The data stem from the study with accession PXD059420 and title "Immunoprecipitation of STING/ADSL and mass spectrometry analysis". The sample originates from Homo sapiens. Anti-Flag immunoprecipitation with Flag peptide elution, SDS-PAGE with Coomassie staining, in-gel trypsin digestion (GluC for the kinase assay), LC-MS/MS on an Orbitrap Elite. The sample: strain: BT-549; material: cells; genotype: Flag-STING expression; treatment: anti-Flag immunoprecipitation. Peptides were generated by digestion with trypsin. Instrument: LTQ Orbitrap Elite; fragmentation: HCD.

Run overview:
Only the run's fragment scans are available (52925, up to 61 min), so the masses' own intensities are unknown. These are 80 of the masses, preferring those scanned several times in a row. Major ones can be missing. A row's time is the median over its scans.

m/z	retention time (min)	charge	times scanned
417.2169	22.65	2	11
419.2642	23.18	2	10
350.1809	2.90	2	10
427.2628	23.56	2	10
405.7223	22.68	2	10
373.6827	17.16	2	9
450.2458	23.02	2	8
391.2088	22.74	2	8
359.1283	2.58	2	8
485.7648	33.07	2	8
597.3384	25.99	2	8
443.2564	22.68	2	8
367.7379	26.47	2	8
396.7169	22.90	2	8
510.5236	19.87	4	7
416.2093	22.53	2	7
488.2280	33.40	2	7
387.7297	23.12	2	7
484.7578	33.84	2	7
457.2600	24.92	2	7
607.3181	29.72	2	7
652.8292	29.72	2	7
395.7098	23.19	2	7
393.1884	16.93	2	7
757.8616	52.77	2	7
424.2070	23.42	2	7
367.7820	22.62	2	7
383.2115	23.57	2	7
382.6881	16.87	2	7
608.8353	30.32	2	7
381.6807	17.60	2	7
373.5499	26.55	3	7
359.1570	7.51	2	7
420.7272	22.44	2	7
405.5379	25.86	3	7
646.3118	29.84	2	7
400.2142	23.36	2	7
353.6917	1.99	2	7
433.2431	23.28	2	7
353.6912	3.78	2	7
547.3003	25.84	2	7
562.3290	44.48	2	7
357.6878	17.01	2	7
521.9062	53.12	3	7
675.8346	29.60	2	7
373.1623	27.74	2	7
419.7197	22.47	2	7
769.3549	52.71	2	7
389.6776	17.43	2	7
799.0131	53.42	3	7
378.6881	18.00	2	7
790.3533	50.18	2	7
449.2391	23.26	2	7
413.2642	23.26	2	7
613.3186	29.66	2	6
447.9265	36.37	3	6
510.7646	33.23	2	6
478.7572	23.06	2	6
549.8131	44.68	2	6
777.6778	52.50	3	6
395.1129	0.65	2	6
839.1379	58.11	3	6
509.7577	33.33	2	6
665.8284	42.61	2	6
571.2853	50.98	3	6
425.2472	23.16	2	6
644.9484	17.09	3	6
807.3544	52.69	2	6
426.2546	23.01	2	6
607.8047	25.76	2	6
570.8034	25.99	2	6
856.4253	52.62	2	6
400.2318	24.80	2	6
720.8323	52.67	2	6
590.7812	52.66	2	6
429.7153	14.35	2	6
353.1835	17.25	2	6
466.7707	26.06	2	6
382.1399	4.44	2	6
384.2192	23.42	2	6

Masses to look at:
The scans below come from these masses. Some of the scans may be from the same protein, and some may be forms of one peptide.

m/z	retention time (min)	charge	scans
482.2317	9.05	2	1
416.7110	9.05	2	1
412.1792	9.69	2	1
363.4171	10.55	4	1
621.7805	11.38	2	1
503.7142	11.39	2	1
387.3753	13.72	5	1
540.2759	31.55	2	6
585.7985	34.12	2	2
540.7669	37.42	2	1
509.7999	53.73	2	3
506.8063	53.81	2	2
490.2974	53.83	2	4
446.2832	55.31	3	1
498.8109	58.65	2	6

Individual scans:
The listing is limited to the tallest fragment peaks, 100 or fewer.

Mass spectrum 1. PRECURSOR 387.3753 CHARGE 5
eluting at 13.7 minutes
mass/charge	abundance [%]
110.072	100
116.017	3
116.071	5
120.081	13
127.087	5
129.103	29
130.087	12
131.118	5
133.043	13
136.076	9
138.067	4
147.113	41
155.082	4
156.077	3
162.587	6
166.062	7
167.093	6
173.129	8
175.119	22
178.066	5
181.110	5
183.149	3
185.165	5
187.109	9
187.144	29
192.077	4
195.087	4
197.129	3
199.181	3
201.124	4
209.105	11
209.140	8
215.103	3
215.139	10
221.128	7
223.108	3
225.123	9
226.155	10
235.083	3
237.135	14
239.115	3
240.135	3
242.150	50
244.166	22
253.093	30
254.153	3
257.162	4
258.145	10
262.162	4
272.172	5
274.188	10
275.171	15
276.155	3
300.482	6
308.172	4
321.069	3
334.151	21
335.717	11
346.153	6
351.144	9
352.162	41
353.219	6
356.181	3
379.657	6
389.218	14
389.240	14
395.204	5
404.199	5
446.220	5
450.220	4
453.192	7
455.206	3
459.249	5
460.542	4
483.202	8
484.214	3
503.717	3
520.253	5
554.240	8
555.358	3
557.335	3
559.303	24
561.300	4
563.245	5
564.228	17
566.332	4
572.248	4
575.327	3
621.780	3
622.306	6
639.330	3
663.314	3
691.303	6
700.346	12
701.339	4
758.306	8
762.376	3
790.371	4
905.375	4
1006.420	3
Potential peptides: {"HDVMAHVHTFGHC[Carbamidomethyl]C[Carbamidomethyl]PK": "99%"}
Protein: Adenylosuccinate lyase (ADSL, P30566)
Interpreted peaks:
  147.113 y1
  244.166 y2
  404.199 y3
  564.228 y4
  351.144 y5²⁺
  758.306 y6
  379.657 y6²⁺
  905.375 y7
  453.192 y7²⁺
  1006.420 y8
  503.717 y8²⁺
  572.248 y9²⁺
  621.780 y10²⁺
  460.542 y11³⁺
  253.093 b2
  352.162 b3
  483.202 b4
  554.240 b5
  691.303 b6
  346.153 b6²⁺
  790.371 b7
  129.103 y1-H2O
  130.087 y1-NH3
  226.155 y2-H2O
  563.245 y9-H2O²⁺
  235.083 b2-H2O
  334.151 b3-H2O
  455.206 a4
  762.376 a7
  167.093 int GH-CO
  181.110 int AH-CO
  187.109 int DV-CO
  195.087 int GH
  209.105 int AH
  209.140 int HV-CO
  215.103 int DV
  237.135 int HV
  239.115 int HT
  308.172 int AHV
  321.069 int C[Carbamidomethyl]C[Carbamidomethyl]
  110.072 imm. H
  120.081 imm. F
  133.043 imm. C(cam)

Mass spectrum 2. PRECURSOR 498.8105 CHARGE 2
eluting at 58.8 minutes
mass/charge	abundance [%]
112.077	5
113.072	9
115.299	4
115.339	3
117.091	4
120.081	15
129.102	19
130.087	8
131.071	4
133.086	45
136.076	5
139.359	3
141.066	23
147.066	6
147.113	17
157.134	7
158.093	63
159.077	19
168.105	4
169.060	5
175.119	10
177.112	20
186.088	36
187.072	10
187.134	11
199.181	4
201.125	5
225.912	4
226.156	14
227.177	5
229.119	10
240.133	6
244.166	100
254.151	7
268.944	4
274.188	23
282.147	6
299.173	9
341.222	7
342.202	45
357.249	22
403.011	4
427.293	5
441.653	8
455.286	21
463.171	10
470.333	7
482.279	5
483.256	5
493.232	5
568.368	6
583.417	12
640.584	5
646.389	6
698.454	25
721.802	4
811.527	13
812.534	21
Potential peptides: {"NALDLLLPK": "99%"}
Protein: Adenylosuccinate lyase (ADSL, P30566)
Interpreted peaks:
  147.113 y1
  244.166 y2
  357.249 y3
  470.333 y4
  583.417 y5
  698.454 y6
  811.527 y7
  186.088 b2
  299.173 b3
  129.102 y1-H2O
  130.087 y1-NH3
  226.156 y2-H2O
  169.060 b2-NH3
  282.147 b3-NH3
  158.093 a2
  199.181 int LL-CO
  201.125 int LD-CO
  227.177 int LL
  229.119 int LD
  342.202 int LDL
  455.286 int LDLL

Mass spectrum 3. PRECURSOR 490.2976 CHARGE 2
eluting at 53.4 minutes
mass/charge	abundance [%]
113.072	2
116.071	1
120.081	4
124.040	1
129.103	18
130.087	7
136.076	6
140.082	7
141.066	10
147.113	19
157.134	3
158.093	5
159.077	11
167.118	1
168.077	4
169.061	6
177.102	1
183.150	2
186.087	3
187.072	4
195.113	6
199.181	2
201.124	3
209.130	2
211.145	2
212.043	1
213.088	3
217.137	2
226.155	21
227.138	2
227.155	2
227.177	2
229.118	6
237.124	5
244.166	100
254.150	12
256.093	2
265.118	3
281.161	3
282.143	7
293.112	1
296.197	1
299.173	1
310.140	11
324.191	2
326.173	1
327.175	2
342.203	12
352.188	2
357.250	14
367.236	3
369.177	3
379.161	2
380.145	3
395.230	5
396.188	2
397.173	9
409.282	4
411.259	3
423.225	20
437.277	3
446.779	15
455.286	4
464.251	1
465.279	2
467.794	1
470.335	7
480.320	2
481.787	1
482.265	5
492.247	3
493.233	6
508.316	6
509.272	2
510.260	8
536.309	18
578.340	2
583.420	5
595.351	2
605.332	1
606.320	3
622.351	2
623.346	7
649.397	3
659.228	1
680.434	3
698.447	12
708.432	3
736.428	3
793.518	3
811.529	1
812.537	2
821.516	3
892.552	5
Against scan 2, this peptide measures about 17.03 Da lighter. The peaks in common include scan 2's y1, y2, y3, y4, y5, y6 and y7. Moved by the same mass: that scan's b2 to 169.061, b3 to 282.143.
Potential peptides: {"N[Ammonia-loss]ALDLLLPK": "75%", "something else": "25%"}
Protein: Adenylosuccinate lyase (ADSL, P30566), if the peptide is right
Interpreted peaks:
  147.113 y1
  244.166 y2
  357.250 y3
  470.335 y4
  583.420 y5
  698.447 y6
  811.529 y7
  169.061 b2
  282.143 b3
  397.173 b4
  510.260 b5
  623.346 b6
  736.428 b7
  129.103 y1-H2O
  130.087 y1-NH3
  226.155 y2-H2O
  227.138 y2-NH3
  227.155 y4-NH3²⁺
  680.434 y6-H2O
  793.518 y7-H2O
  265.118 b3-NH3
  379.161 b4-H2O
  380.145 b4-NH3
  492.247 b5-H2O
  493.233 b5-NH3
  605.332 b6-H2O
  606.320 b6-NH3
  141.066 a2
  254.150 a3
  369.177 a4
  482.265 a5
  708.432 a7
  481.787 parent-NH3²⁺
  183.150 int LP-CO
  199.181 int LL-CO
  201.124 int LD-CO
  211.145 int LP
  227.177 int LL
  229.118 int LD
  342.203 int LDL
  455.286 int LDLL

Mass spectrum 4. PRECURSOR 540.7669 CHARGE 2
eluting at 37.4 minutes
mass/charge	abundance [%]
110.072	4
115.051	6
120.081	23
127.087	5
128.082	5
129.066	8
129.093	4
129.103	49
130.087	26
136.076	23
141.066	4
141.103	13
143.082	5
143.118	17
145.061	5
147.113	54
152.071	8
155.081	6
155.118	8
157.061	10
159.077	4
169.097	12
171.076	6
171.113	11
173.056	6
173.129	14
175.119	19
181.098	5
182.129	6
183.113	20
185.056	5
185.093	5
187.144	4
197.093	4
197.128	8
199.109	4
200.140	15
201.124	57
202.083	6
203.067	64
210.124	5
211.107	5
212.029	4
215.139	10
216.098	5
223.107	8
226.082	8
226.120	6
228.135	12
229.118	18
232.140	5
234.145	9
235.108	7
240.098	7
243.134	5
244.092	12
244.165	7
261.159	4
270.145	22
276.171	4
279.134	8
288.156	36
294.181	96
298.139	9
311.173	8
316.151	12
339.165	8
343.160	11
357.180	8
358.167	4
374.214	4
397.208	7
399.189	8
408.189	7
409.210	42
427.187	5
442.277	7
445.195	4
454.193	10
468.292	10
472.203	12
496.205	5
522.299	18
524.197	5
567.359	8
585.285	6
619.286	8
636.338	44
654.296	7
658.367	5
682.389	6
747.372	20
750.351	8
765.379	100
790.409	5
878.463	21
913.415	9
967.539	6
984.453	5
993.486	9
Potential peptides: {"SN[Deamidated]LENIDFK": "99%"}
Protein: Adenylosuccinate lyase (ADSL, P30566)
Interpreted peaks:
  147.113 y1
  294.181 y2
  409.210 y3
  636.338 y5
  765.379 y6
  878.463 y7
  993.486 y8
  203.067 b2
  316.151 b3
  445.195 b4
  129.103 y1-H2O
  130.087 y1-NH3
  276.171 y2-H2O
  747.372 y6-H2O
  185.056 b2-H2O
  298.139 b3-H2O
  427.187 b4-H2O
  288.156 a3
  200.140 int NI-CO
  201.124 int N[Deamidated]L-CO
  215.139 int LE-CO
  216.098 int EN-CO
  226.082 int EN-H2O
  228.135 int NI
  229.118 int N[Deamidated]L
  243.134 int LE
  244.092 int EN
  339.165 int LEN-H2O
  343.160 int NID
  357.180 int LEN
  472.203 int N[Deamidated]LEN
  120.081 imm. F

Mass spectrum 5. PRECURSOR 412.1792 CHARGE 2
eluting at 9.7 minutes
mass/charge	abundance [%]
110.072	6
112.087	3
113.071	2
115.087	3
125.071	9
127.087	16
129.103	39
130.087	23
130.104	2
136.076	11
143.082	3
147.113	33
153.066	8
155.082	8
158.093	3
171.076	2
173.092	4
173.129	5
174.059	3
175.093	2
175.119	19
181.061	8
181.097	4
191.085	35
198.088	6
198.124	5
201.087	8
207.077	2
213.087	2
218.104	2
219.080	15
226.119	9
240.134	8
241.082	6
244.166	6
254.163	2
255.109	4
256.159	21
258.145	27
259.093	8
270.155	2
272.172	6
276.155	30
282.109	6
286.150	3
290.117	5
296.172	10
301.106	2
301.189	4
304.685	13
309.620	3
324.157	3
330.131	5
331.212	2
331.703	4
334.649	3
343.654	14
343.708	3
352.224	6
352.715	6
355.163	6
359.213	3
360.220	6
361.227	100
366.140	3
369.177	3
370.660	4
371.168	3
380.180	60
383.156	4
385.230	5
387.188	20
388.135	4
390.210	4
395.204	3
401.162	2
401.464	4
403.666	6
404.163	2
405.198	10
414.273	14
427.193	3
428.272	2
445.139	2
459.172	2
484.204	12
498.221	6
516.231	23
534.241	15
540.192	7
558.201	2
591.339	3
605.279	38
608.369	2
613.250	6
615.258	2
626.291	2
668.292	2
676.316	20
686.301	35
Potential peptides: {"M[Oxidation]AAEEEK": "99%"}
Protein: Adenylosuccinate lyase (ADSL, P30566)
Interpreted peaks:
  147.113 y1
  276.155 y2
  405.198 y3
  534.241 y4
  605.279 y5
  676.316 y6
  219.080 b2
  290.117 b3
  129.103 y1-H2O
  130.087 y1-NH3
  258.145 y2-H2O
  387.188 y3-H2O
  516.231 y4-H2O
  155.082 b2-CH4SO
  226.119 b3-CH4SO
  355.163 b4-CH4SO
  484.204 b5-CH4SO
  613.250 b6-CH4SO
  191.085 a2
  380.180 parent-CH4SO²⁺
  403.666 parent-NH3²⁺
  330.131 int AEE
  388.135 int EEE
  459.172 int AEEE
  130.104 y1-H2O 13C

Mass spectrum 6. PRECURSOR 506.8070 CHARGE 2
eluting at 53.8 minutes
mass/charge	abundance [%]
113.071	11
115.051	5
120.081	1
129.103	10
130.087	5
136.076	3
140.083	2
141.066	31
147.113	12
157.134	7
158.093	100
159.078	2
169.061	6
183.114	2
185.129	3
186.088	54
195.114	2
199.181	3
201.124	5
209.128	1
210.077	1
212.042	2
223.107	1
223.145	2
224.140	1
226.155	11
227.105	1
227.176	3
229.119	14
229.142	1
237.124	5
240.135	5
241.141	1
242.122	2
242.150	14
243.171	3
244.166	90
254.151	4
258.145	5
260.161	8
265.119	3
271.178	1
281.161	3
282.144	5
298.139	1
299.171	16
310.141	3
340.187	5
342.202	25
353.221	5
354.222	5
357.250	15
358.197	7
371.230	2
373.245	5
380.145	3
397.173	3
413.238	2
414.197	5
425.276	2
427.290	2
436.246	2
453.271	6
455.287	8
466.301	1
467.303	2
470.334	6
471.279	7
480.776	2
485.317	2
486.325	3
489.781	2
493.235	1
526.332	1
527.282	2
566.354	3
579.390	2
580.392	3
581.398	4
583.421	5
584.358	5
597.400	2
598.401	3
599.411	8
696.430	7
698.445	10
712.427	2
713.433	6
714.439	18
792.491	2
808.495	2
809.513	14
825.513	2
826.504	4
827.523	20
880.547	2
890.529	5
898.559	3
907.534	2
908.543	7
Potential peptides: {"NALDLLLP[Oxidation]K": "35%", "something else": "65%"}
Protein: Adenylosuccinate lyase (ADSL, P30566), if the peptide is right
Interpreted peaks:
  147.113 y1
  260.161 y2
  373.245 y3
  486.325 y4
  599.411 y5
  714.439 y6
  827.523 y7
  898.559 y8
  186.088 b2
  299.171 b3
  414.197 b4
  527.282 b5
  129.103 y1-H2O
  130.087 y1-NH3
  242.150 y2-H2O
  696.430 y6-H2O
  809.513 y7-H2O
  880.547 y8-H2O
  169.061 b2-NH3
  281.161 b3-H2O
  282.144 b3-NH3
  397.173 b4-NH3
  158.093 a2
  271.178 a3
  157.134 int AL-CO
  185.129 int AL
  199.181 int LL-CO
  201.124 int LD-CO
  227.176 int LL
  229.119 int LD
  342.202 int LDL
  413.238 int ALDL
  455.287 int LDLL

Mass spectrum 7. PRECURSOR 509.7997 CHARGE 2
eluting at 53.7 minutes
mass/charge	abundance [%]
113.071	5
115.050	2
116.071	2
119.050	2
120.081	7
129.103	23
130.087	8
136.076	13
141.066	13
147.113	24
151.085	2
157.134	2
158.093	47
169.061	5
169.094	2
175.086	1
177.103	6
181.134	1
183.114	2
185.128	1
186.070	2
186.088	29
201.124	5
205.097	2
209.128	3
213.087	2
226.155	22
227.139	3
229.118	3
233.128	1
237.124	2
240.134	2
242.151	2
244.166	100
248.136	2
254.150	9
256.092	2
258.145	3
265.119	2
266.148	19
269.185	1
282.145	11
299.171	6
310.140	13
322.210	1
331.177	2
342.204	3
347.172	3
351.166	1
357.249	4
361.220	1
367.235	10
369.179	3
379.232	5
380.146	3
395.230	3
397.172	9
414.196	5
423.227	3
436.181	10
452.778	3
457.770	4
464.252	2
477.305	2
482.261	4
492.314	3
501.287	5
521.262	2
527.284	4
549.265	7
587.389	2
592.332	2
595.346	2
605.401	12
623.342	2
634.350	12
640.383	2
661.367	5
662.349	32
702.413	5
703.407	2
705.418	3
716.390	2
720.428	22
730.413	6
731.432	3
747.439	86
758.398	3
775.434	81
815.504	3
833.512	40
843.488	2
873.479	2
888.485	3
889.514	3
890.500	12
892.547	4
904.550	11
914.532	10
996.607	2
Potential peptides: unknown

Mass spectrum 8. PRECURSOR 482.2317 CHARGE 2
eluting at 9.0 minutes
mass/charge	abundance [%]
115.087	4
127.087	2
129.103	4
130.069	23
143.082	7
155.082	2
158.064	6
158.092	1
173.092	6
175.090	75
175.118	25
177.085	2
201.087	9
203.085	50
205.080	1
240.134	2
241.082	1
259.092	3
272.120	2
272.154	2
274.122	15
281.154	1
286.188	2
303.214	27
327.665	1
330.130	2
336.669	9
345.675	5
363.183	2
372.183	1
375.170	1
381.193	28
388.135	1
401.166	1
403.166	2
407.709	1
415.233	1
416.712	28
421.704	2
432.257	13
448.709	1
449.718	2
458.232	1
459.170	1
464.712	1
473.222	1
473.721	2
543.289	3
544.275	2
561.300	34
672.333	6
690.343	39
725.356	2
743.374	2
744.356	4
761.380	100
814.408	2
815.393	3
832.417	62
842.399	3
Potential peptides: {"MAAEEEKR": "99%"}
Protein: Adenylosuccinate lyase (ADSL, P30566)
Interpreted peaks:
  175.118 y1
  303.214 y2
  432.257 y3
  561.300 y4
  281.154 y4²⁺
  690.343 y5
  345.675 y5²⁺
  761.380 y6
  381.193 y6²⁺
  832.417 y7
  416.712 y7²⁺
  203.085 b2
  274.122 b3
  403.166 b4
  158.092 y1-NH3
  286.188 y2-NH3
  415.233 y3-NH3
  543.289 y4-H2O
  544.275 y4-NH3
  672.333 y5-H2O
  336.669 y5-H2O²⁺
  743.374 y6-H2O
  744.356 y6-NH3
  814.408 y7-H2O
  815.393 y7-NH3
  407.709 y7-H2O²⁺
  175.090 a2
  375.170 a4
  473.222 parent-H2O²⁺
  473.721 parent-NH3²⁺
  115.087 int AA-CO
  143.082 int AA
  173.092 int AE-CO
  201.087 int AE
  241.082 int EE-H2O
  259.092 int EE
  330.130 int AEE
  388.135 int EEE
  401.166 int AAEE
  459.170 int AEEE

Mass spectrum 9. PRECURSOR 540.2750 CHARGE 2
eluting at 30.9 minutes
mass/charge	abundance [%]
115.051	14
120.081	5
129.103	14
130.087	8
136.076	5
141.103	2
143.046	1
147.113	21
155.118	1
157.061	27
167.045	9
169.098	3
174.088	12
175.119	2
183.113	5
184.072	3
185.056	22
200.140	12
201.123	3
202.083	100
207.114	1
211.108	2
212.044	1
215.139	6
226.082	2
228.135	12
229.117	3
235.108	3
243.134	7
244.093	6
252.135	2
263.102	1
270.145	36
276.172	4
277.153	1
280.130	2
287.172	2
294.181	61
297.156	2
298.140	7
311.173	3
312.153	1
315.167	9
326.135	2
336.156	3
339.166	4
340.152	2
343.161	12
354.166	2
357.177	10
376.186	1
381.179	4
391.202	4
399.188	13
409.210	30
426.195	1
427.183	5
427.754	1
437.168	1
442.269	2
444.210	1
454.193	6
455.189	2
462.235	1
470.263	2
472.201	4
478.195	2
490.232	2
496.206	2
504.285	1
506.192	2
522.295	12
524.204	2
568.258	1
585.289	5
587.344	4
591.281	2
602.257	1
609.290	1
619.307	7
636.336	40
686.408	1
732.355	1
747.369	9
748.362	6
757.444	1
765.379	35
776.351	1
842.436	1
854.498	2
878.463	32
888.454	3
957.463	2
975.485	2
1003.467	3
Relative to scan 4, this peptide measures about 0.98 Da lighter. Recurring here: scan 4's y1, y2, y3, y5, y6 and y7. Moved by the same mass: that scan's b2 to 202.083, b3 to 315.167, b4 to 444.210.
Potential peptides: {"SNLENIDFK": "99%"}
Protein: Adenylosuccinate lyase (ADSL, P30566)
Interpreted peaks:
  147.113 y1
  294.181 y2
  409.210 y3
  522.295 y4
  636.336 y5
  765.379 y6
  878.463 y7
  202.083 b2
  315.167 b3
  444.210 b4
  129.103 y1-H2O
  130.087 y1-NH3
  276.172 y2-H2O
  277.153 y2-NH3
  391.202 y3-H2O
  504.285 y4-H2O
  619.307 y5-NH3
  747.369 y6-H2O
  975.485 y8-NH3
  184.072 b2-H2O
  185.056 b2-NH3
  297.156 b3-H2O
  298.140 b3-NH3
  426.195 b4-H2O
  427.183 b4-NH3
  174.088 a2
  287.172 a3
  200.140 int NL-CO
  201.123 int ID-CO
  215.139 int LE-CO
  226.082 int EN-H2O
  228.135 int NL
  229.117 int ID
  235.108 int DF-CO
  243.134 int LE
  244.093 int EN
  263.102 int DF
  339.166 int NLE-H2O
  343.161 int NID
  357.177 int NLE
  376.186 int IDF
  470.263 int LENI
  472.201 int ENID
  490.232 int NIDF
  120.081 imm. F

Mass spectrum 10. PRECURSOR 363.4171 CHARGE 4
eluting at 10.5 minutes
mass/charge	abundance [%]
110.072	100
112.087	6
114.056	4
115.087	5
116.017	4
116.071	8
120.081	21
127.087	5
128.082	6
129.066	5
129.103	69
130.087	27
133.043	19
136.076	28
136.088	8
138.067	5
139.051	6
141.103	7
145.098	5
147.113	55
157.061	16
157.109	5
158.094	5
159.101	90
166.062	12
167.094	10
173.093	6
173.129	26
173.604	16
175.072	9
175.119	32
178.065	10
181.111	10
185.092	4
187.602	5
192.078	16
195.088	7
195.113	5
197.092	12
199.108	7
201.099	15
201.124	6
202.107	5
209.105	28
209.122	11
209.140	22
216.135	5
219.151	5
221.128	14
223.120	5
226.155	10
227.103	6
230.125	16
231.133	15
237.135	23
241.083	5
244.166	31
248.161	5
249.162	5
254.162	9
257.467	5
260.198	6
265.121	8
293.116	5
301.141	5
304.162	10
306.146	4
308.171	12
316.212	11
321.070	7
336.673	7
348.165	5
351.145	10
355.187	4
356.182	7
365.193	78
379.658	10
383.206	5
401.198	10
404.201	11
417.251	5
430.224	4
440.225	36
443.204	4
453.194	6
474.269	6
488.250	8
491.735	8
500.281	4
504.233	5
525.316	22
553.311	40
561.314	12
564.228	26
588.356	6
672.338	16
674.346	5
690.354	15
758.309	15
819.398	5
Against scan 1, the neutral mass is about 482.20 Da lighter. Recurring here: that scan's y1, y2, y3, y4, y5²⁺, y6, y6²⁺ and y7²⁺. Shifted by that mass: that scan's b6 to 209.105 (b2 here), b7 to 308.171 (b3 here).
Potential peptides: {"AHVHTFGHC[Carbamidomethyl]C[Carbamidomethyl]PK": "99%"}
Protein: Adenylosuccinate lyase (ADSL, P30566)
Interpreted peaks:
  147.113 y1
  244.166 y2
  404.201 y3
  564.228 y4
  351.145 y5²⁺
  758.309 y6
  379.658 y6²⁺
  453.194 y7²⁺
  209.105 b2
  308.171 b3
  223.120 b4²⁺
  129.103 y1-H2O
  130.087 y1-NH3
  226.155 y2-H2O
  181.111 a2
  306.146 int TFG
  443.204 int HTFG
  110.072 imm. H
  120.081 imm. F
  133.043 imm. C(cam)

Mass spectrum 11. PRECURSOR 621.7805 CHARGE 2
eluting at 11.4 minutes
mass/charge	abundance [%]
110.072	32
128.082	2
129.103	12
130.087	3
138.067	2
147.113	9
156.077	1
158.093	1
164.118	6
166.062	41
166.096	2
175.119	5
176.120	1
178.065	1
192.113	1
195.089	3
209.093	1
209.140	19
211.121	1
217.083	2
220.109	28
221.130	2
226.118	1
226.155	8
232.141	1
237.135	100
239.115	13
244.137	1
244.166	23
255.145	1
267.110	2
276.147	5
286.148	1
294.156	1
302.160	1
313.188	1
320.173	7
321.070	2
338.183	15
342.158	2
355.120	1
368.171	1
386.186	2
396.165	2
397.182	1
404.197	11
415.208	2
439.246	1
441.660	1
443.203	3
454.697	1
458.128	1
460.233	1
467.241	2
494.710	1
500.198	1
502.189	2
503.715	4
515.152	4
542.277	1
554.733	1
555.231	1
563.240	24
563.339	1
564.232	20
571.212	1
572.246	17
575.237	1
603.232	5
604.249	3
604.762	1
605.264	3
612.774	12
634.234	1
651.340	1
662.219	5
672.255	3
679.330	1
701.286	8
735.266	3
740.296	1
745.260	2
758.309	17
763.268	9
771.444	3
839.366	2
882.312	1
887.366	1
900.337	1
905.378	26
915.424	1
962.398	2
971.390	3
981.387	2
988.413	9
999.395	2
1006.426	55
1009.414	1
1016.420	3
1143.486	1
Compared with scan 10, the neutral mass is about 208.09 Da lighter. Recurring here: that scan's y1, y2, y3, y4 and y6.
Potential peptides: {"VHTFGHC[Carbamidomethyl]C[Carbamidomethyl]PK": "99%"}
Protein: Adenylosuccinate lyase (ADSL, P30566)
Interpreted peaks:
  147.113 y1
  244.166 y2
  404.197 y3
  564.232 y4
  701.286 y5
  758.309 y6
  905.378 y7
  1006.426 y8
  503.715 y8²⁺
  1143.486 y9
  572.246 y9²⁺
  237.135 b2
  338.183 b3
  542.277 b5
  679.330 b6
  839.366 b7
  999.395 b8
  500.198 b8²⁺
  129.103 y1-H2O
  130.087 y1-NH3
  226.155 y2-H2O
  386.186 y3-H2O
  988.413 y8-H2O
  494.710 y8-H2O²⁺
  563.240 y9-H2O²⁺
  320.173 b3-H2O
  467.241 b4-H2O
  981.387 b8-H2O
  209.140 a2
  651.340 a6
  612.774 parent-H2O²⁺
  195.089 int GH
  211.121 int HT-CO
  239.115 int HT
  321.070 int C[Carbamidomethyl]C[Carbamidomethyl]
  342.158 int FGH
  355.120 int GHC[Carbamidomethyl]
  443.203 int HTFG
  458.128 int HC[Carbamidomethyl]C[Carbamidomethyl]
  502.189 int FGHC[Carbamidomethyl]
  515.152 int GHC[Carbamidomethyl]C[Carbamidomethyl]
  110.072 imm. H

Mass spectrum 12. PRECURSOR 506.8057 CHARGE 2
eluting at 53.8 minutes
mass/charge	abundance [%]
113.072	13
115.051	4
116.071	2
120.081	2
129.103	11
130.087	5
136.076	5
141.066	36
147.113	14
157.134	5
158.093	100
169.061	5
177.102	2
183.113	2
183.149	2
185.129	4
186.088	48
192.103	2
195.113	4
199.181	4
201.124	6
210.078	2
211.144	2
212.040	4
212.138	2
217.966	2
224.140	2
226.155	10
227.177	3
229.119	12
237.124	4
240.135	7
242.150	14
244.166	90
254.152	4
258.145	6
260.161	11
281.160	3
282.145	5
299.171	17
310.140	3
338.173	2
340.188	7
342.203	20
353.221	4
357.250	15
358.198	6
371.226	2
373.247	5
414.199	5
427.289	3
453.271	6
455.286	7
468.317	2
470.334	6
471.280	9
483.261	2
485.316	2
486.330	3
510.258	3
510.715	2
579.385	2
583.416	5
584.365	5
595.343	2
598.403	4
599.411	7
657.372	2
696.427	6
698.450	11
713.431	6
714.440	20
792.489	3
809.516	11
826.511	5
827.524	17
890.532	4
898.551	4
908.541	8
Potential peptides: {"NALDLLLP[Oxidation]K": "30%", "something else": "70%"}
Protein: Adenylosuccinate lyase (ADSL, P30566), if the peptide is right
Interpreted peaks:
  147.113 y1
  260.161 y2
  373.247 y3
  486.330 y4
  599.411 y5
  714.440 y6
  827.524 y7
  186.088 b2
  299.171 b3
  414.199 b4
  129.103 y1-H2O
  130.087 y1-NH3
  242.150 y2-H2O
  468.317 y4-H2O
  696.427 y6-H2O
  809.516 y7-H2O
  169.061 b2-NH3
  281.160 b3-H2O
  282.145 b3-NH3
  510.258 b5-NH3
  158.093 a2
  157.134 int AL-CO
  185.129 int AL
  199.181 int LL-CO
  201.124 int LD-CO
  227.177 int LL
  229.119 int LD
  342.203 int LDL
  455.286 int LDLL

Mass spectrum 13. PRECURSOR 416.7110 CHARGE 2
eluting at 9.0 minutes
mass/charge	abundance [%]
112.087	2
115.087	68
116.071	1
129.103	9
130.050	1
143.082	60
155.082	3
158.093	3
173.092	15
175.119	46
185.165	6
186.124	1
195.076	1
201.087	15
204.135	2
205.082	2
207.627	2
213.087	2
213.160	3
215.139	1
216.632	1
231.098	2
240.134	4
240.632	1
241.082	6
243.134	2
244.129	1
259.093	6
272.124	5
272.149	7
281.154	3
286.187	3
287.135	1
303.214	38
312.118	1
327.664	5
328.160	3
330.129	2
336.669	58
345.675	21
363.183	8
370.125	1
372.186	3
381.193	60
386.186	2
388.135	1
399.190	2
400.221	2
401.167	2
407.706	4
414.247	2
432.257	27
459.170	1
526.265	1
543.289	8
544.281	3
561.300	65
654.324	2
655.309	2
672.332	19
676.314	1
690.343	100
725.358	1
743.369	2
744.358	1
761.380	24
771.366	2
Against scan 8, the neutral mass is about 131.04 Da lighter. The peaks in common include that scan's y2, y3, y4, y4²⁺, y5, y5²⁺, y6 and y6²⁺. Shifted by that mass: scan 8's b3 to 143.082 (b2 here), b4 to 272.124 (b3 here).
Potential peptides: {"AAEEEKR": "99%"}
Protein: Adenylosuccinate lyase (ADSL, P30566)
Interpreted peaks:
  175.119 y1
  303.214 y2
  432.257 y3
  561.300 y4
  281.154 y4²⁺
  690.343 y5
  345.675 y5²⁺
  761.380 y6
  381.193 y6²⁺
  143.082 b2
  272.124 b3
  401.167 b4
  158.093 y1-NH3
  286.187 y2-NH3
  414.247 y3-H2O
  543.289 y4-H2O
  272.149 y4-H2O²⁺
  672.332 y5-H2O
  336.669 y5-H2O²⁺
  743.369 y6-H2O
  744.358 y6-NH3
  372.186 y6-H2O²⁺
  115.087 a2
  244.129 a3
  407.706 parent-H2O²⁺
  173.092 int AE-CO
  201.087 int AE
  231.098 int EE-CO
  241.082 int EE-H2O
  259.093 int EE
  312.118 int AEE-H2O
  330.129 int AEE
  370.125 int EEE-H2O
  388.135 int EEE
  459.170 int AEEE
  112.087 imm. R-NH3

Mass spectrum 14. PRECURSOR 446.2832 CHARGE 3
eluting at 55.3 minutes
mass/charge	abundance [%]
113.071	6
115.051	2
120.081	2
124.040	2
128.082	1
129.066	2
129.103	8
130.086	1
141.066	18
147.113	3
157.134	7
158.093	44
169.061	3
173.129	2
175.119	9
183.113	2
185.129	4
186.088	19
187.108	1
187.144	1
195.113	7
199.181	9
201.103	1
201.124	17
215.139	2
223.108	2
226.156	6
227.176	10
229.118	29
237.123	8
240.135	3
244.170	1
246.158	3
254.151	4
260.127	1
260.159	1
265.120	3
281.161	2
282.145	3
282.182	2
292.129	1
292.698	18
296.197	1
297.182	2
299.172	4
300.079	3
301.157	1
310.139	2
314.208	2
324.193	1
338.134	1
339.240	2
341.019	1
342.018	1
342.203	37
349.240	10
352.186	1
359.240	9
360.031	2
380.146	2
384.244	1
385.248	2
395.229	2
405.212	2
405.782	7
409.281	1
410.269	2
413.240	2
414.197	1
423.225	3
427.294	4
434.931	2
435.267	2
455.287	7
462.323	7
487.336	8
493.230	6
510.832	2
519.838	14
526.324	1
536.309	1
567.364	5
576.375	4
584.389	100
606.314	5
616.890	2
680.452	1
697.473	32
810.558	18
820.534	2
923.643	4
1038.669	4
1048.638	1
Against scan 2, the neutral mass is about 340.22 Da heavier. The peaks in common include that scan's b2 and b3. Moved by the same mass: that scan's y1 to 487.336 (y4 here), y2 to 584.389 (y5 here), y3 to 697.473 (y6 here), y4 to 810.558 (y7 here), y5 to 923.643 (y8 here).
Potential peptides: {"NALDLLLPKLAR": "99%"}
Protein: Adenylosuccinate lyase (ADSL, P30566)
Interpreted peaks:
  175.119 y1
  246.158 y2
  359.240 y3
  487.336 y4
  244.170 y4²⁺
  584.389 y5
  292.698 y5²⁺
  697.473 y6
  349.240 y6²⁺
  810.558 y7
  405.782 y7²⁺
  923.643 y8
  462.323 y8²⁺
  1038.669 y9
  519.838 y9²⁺
  576.375 y10²⁺
  186.088 b2
  299.172 b3
  414.197 b4
  567.364 y5-NH3
  680.452 y6-NH3
  510.832 y9-H2O²⁺
  169.061 b2-NH3
  281.161 b3-H2O
  282.145 b3-NH3
  158.093 a2
  157.134 int AL-CO
  185.129 int AL
  199.181 int LL-CO
  201.124 int LD-CO
  226.156 int PK
  227.176 int LL
  229.118 int LD
  339.240 int LPK
  342.203 int LDL
  413.240 int ALDL
  455.287 int LDLL

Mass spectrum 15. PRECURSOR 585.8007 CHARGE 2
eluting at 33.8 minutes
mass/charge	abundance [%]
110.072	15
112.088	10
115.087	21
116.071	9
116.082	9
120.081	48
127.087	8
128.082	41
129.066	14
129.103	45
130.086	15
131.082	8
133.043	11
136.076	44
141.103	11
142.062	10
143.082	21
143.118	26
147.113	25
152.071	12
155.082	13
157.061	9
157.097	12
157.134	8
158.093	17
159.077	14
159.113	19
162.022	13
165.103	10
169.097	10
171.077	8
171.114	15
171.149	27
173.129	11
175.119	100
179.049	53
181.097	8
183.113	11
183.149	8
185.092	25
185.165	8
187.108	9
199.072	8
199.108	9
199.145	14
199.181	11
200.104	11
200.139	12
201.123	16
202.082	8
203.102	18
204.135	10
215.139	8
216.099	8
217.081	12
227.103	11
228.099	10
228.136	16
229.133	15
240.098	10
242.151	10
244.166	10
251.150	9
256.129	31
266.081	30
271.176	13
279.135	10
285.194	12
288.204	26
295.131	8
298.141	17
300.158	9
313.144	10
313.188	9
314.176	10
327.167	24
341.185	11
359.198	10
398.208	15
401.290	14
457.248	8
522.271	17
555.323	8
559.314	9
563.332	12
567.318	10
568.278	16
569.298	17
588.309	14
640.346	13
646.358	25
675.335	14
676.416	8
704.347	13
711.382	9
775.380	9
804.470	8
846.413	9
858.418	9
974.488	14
Potential peptides: {"AAGIIHLGATSC[Carbamidomethyl]": "90%"}
Protein: Adenylosuccinate lyase (ADSL, P30566)
Interpreted peaks:
  179.049 y1
  266.081 y2
  858.418 y8
  143.082 b2
  200.104 b3
  313.188 b4
  563.332 b6
  676.416 b7
  804.470 b9
  115.087 a2
  285.194 a4
  110.072 imm. H
  133.043 imm. C(cam)

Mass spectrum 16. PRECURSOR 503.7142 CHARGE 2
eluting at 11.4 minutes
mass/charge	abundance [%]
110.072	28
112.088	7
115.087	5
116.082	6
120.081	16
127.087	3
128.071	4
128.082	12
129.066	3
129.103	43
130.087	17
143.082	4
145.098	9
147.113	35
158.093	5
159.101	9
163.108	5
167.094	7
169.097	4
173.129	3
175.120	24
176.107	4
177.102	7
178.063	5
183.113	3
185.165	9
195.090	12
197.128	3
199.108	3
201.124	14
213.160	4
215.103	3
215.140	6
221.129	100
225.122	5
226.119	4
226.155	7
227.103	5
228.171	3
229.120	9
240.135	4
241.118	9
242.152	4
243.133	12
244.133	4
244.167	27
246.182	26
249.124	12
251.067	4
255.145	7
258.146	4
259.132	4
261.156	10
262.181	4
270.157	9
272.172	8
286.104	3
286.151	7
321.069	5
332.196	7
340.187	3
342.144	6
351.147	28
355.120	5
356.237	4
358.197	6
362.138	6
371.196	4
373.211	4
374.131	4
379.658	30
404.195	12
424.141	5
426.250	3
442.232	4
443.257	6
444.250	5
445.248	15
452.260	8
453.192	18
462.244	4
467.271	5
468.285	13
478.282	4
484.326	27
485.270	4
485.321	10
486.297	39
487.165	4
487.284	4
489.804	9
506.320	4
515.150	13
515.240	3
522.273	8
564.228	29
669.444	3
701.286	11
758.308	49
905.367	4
Against scan 11, the neutral mass is about 236.13 Da lighter. Shared peaks include that scan's y1, y2, y3, y4, y5 and y6.
Potential peptides: {"TFGHC[Carbamidomethyl]C[Carbamidomethyl]PK": "99%"}
Protein: Adenylosuccinate lyase (ADSL, P30566)
Interpreted peaks:
  147.113 y1
  244.167 y2
  404.195 y3
  564.228 y4
  701.286 y5
  351.147 y5²⁺
  758.308 y6
  379.658 y6²⁺
  453.192 y7²⁺
  249.124 b2
  129.103 y1-H2O
  130.087 y1-NH3
  226.155 y2-H2O
  221.129 a2
  355.120 int GHC[Carbamidomethyl]
  515.150 int GHC[Carbamidomethyl]C[Carbamidomethyl]
  110.072 imm. H
  120.081 imm. F

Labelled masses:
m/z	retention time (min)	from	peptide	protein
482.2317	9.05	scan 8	MAAEEEKR	ADSL
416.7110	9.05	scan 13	AAEEEKR	ADSL
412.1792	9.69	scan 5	M[Oxidation]AAEEEK	ADSL
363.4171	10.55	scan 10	AHVHTFGHC[Carbamidomethyl]C[Carbamidomethyl]PK	ADSL
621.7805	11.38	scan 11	VHTFGHC[Carbamidomethyl]C[Carbamidomethyl]PK	ADSL
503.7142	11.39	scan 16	TFGHC[Carbamidomethyl]C[Carbamidomethyl]PK	ADSL
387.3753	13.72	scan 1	HDVMAHVHTFGHC[Carbamidomethyl]C[Carbamidomethyl]PK	ADSL
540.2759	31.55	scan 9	SNLENIDFK	ADSL
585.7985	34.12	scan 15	AAGIIHLGATSC[Carbamidomethyl]	ADSL
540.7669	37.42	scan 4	SN[Deamidated]LENIDFK	ADSL
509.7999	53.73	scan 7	unknown	-
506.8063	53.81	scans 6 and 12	NALDLLLP[Oxidation]K (only a guess)	ADSL, if the peptide is right
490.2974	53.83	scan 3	N[Ammonia-loss]ALDLLLPK (uncertain)	ADSL, if the peptide is right
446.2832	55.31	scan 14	NALDLLLPKLAR	ADSL
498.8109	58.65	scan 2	NALDLLLPK	ADSL

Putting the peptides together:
- Scans 1, 2, 4, 5, 8, 9, 10, 11, 13, 14, 15 and 16: 11 peptides of Adenylosuccinate lyase (ADSL, P30566). These scans cover residues 67-83, 86-113 and 126-137 of its 484 residues. Scans 3, 6 and 12 may belong here too.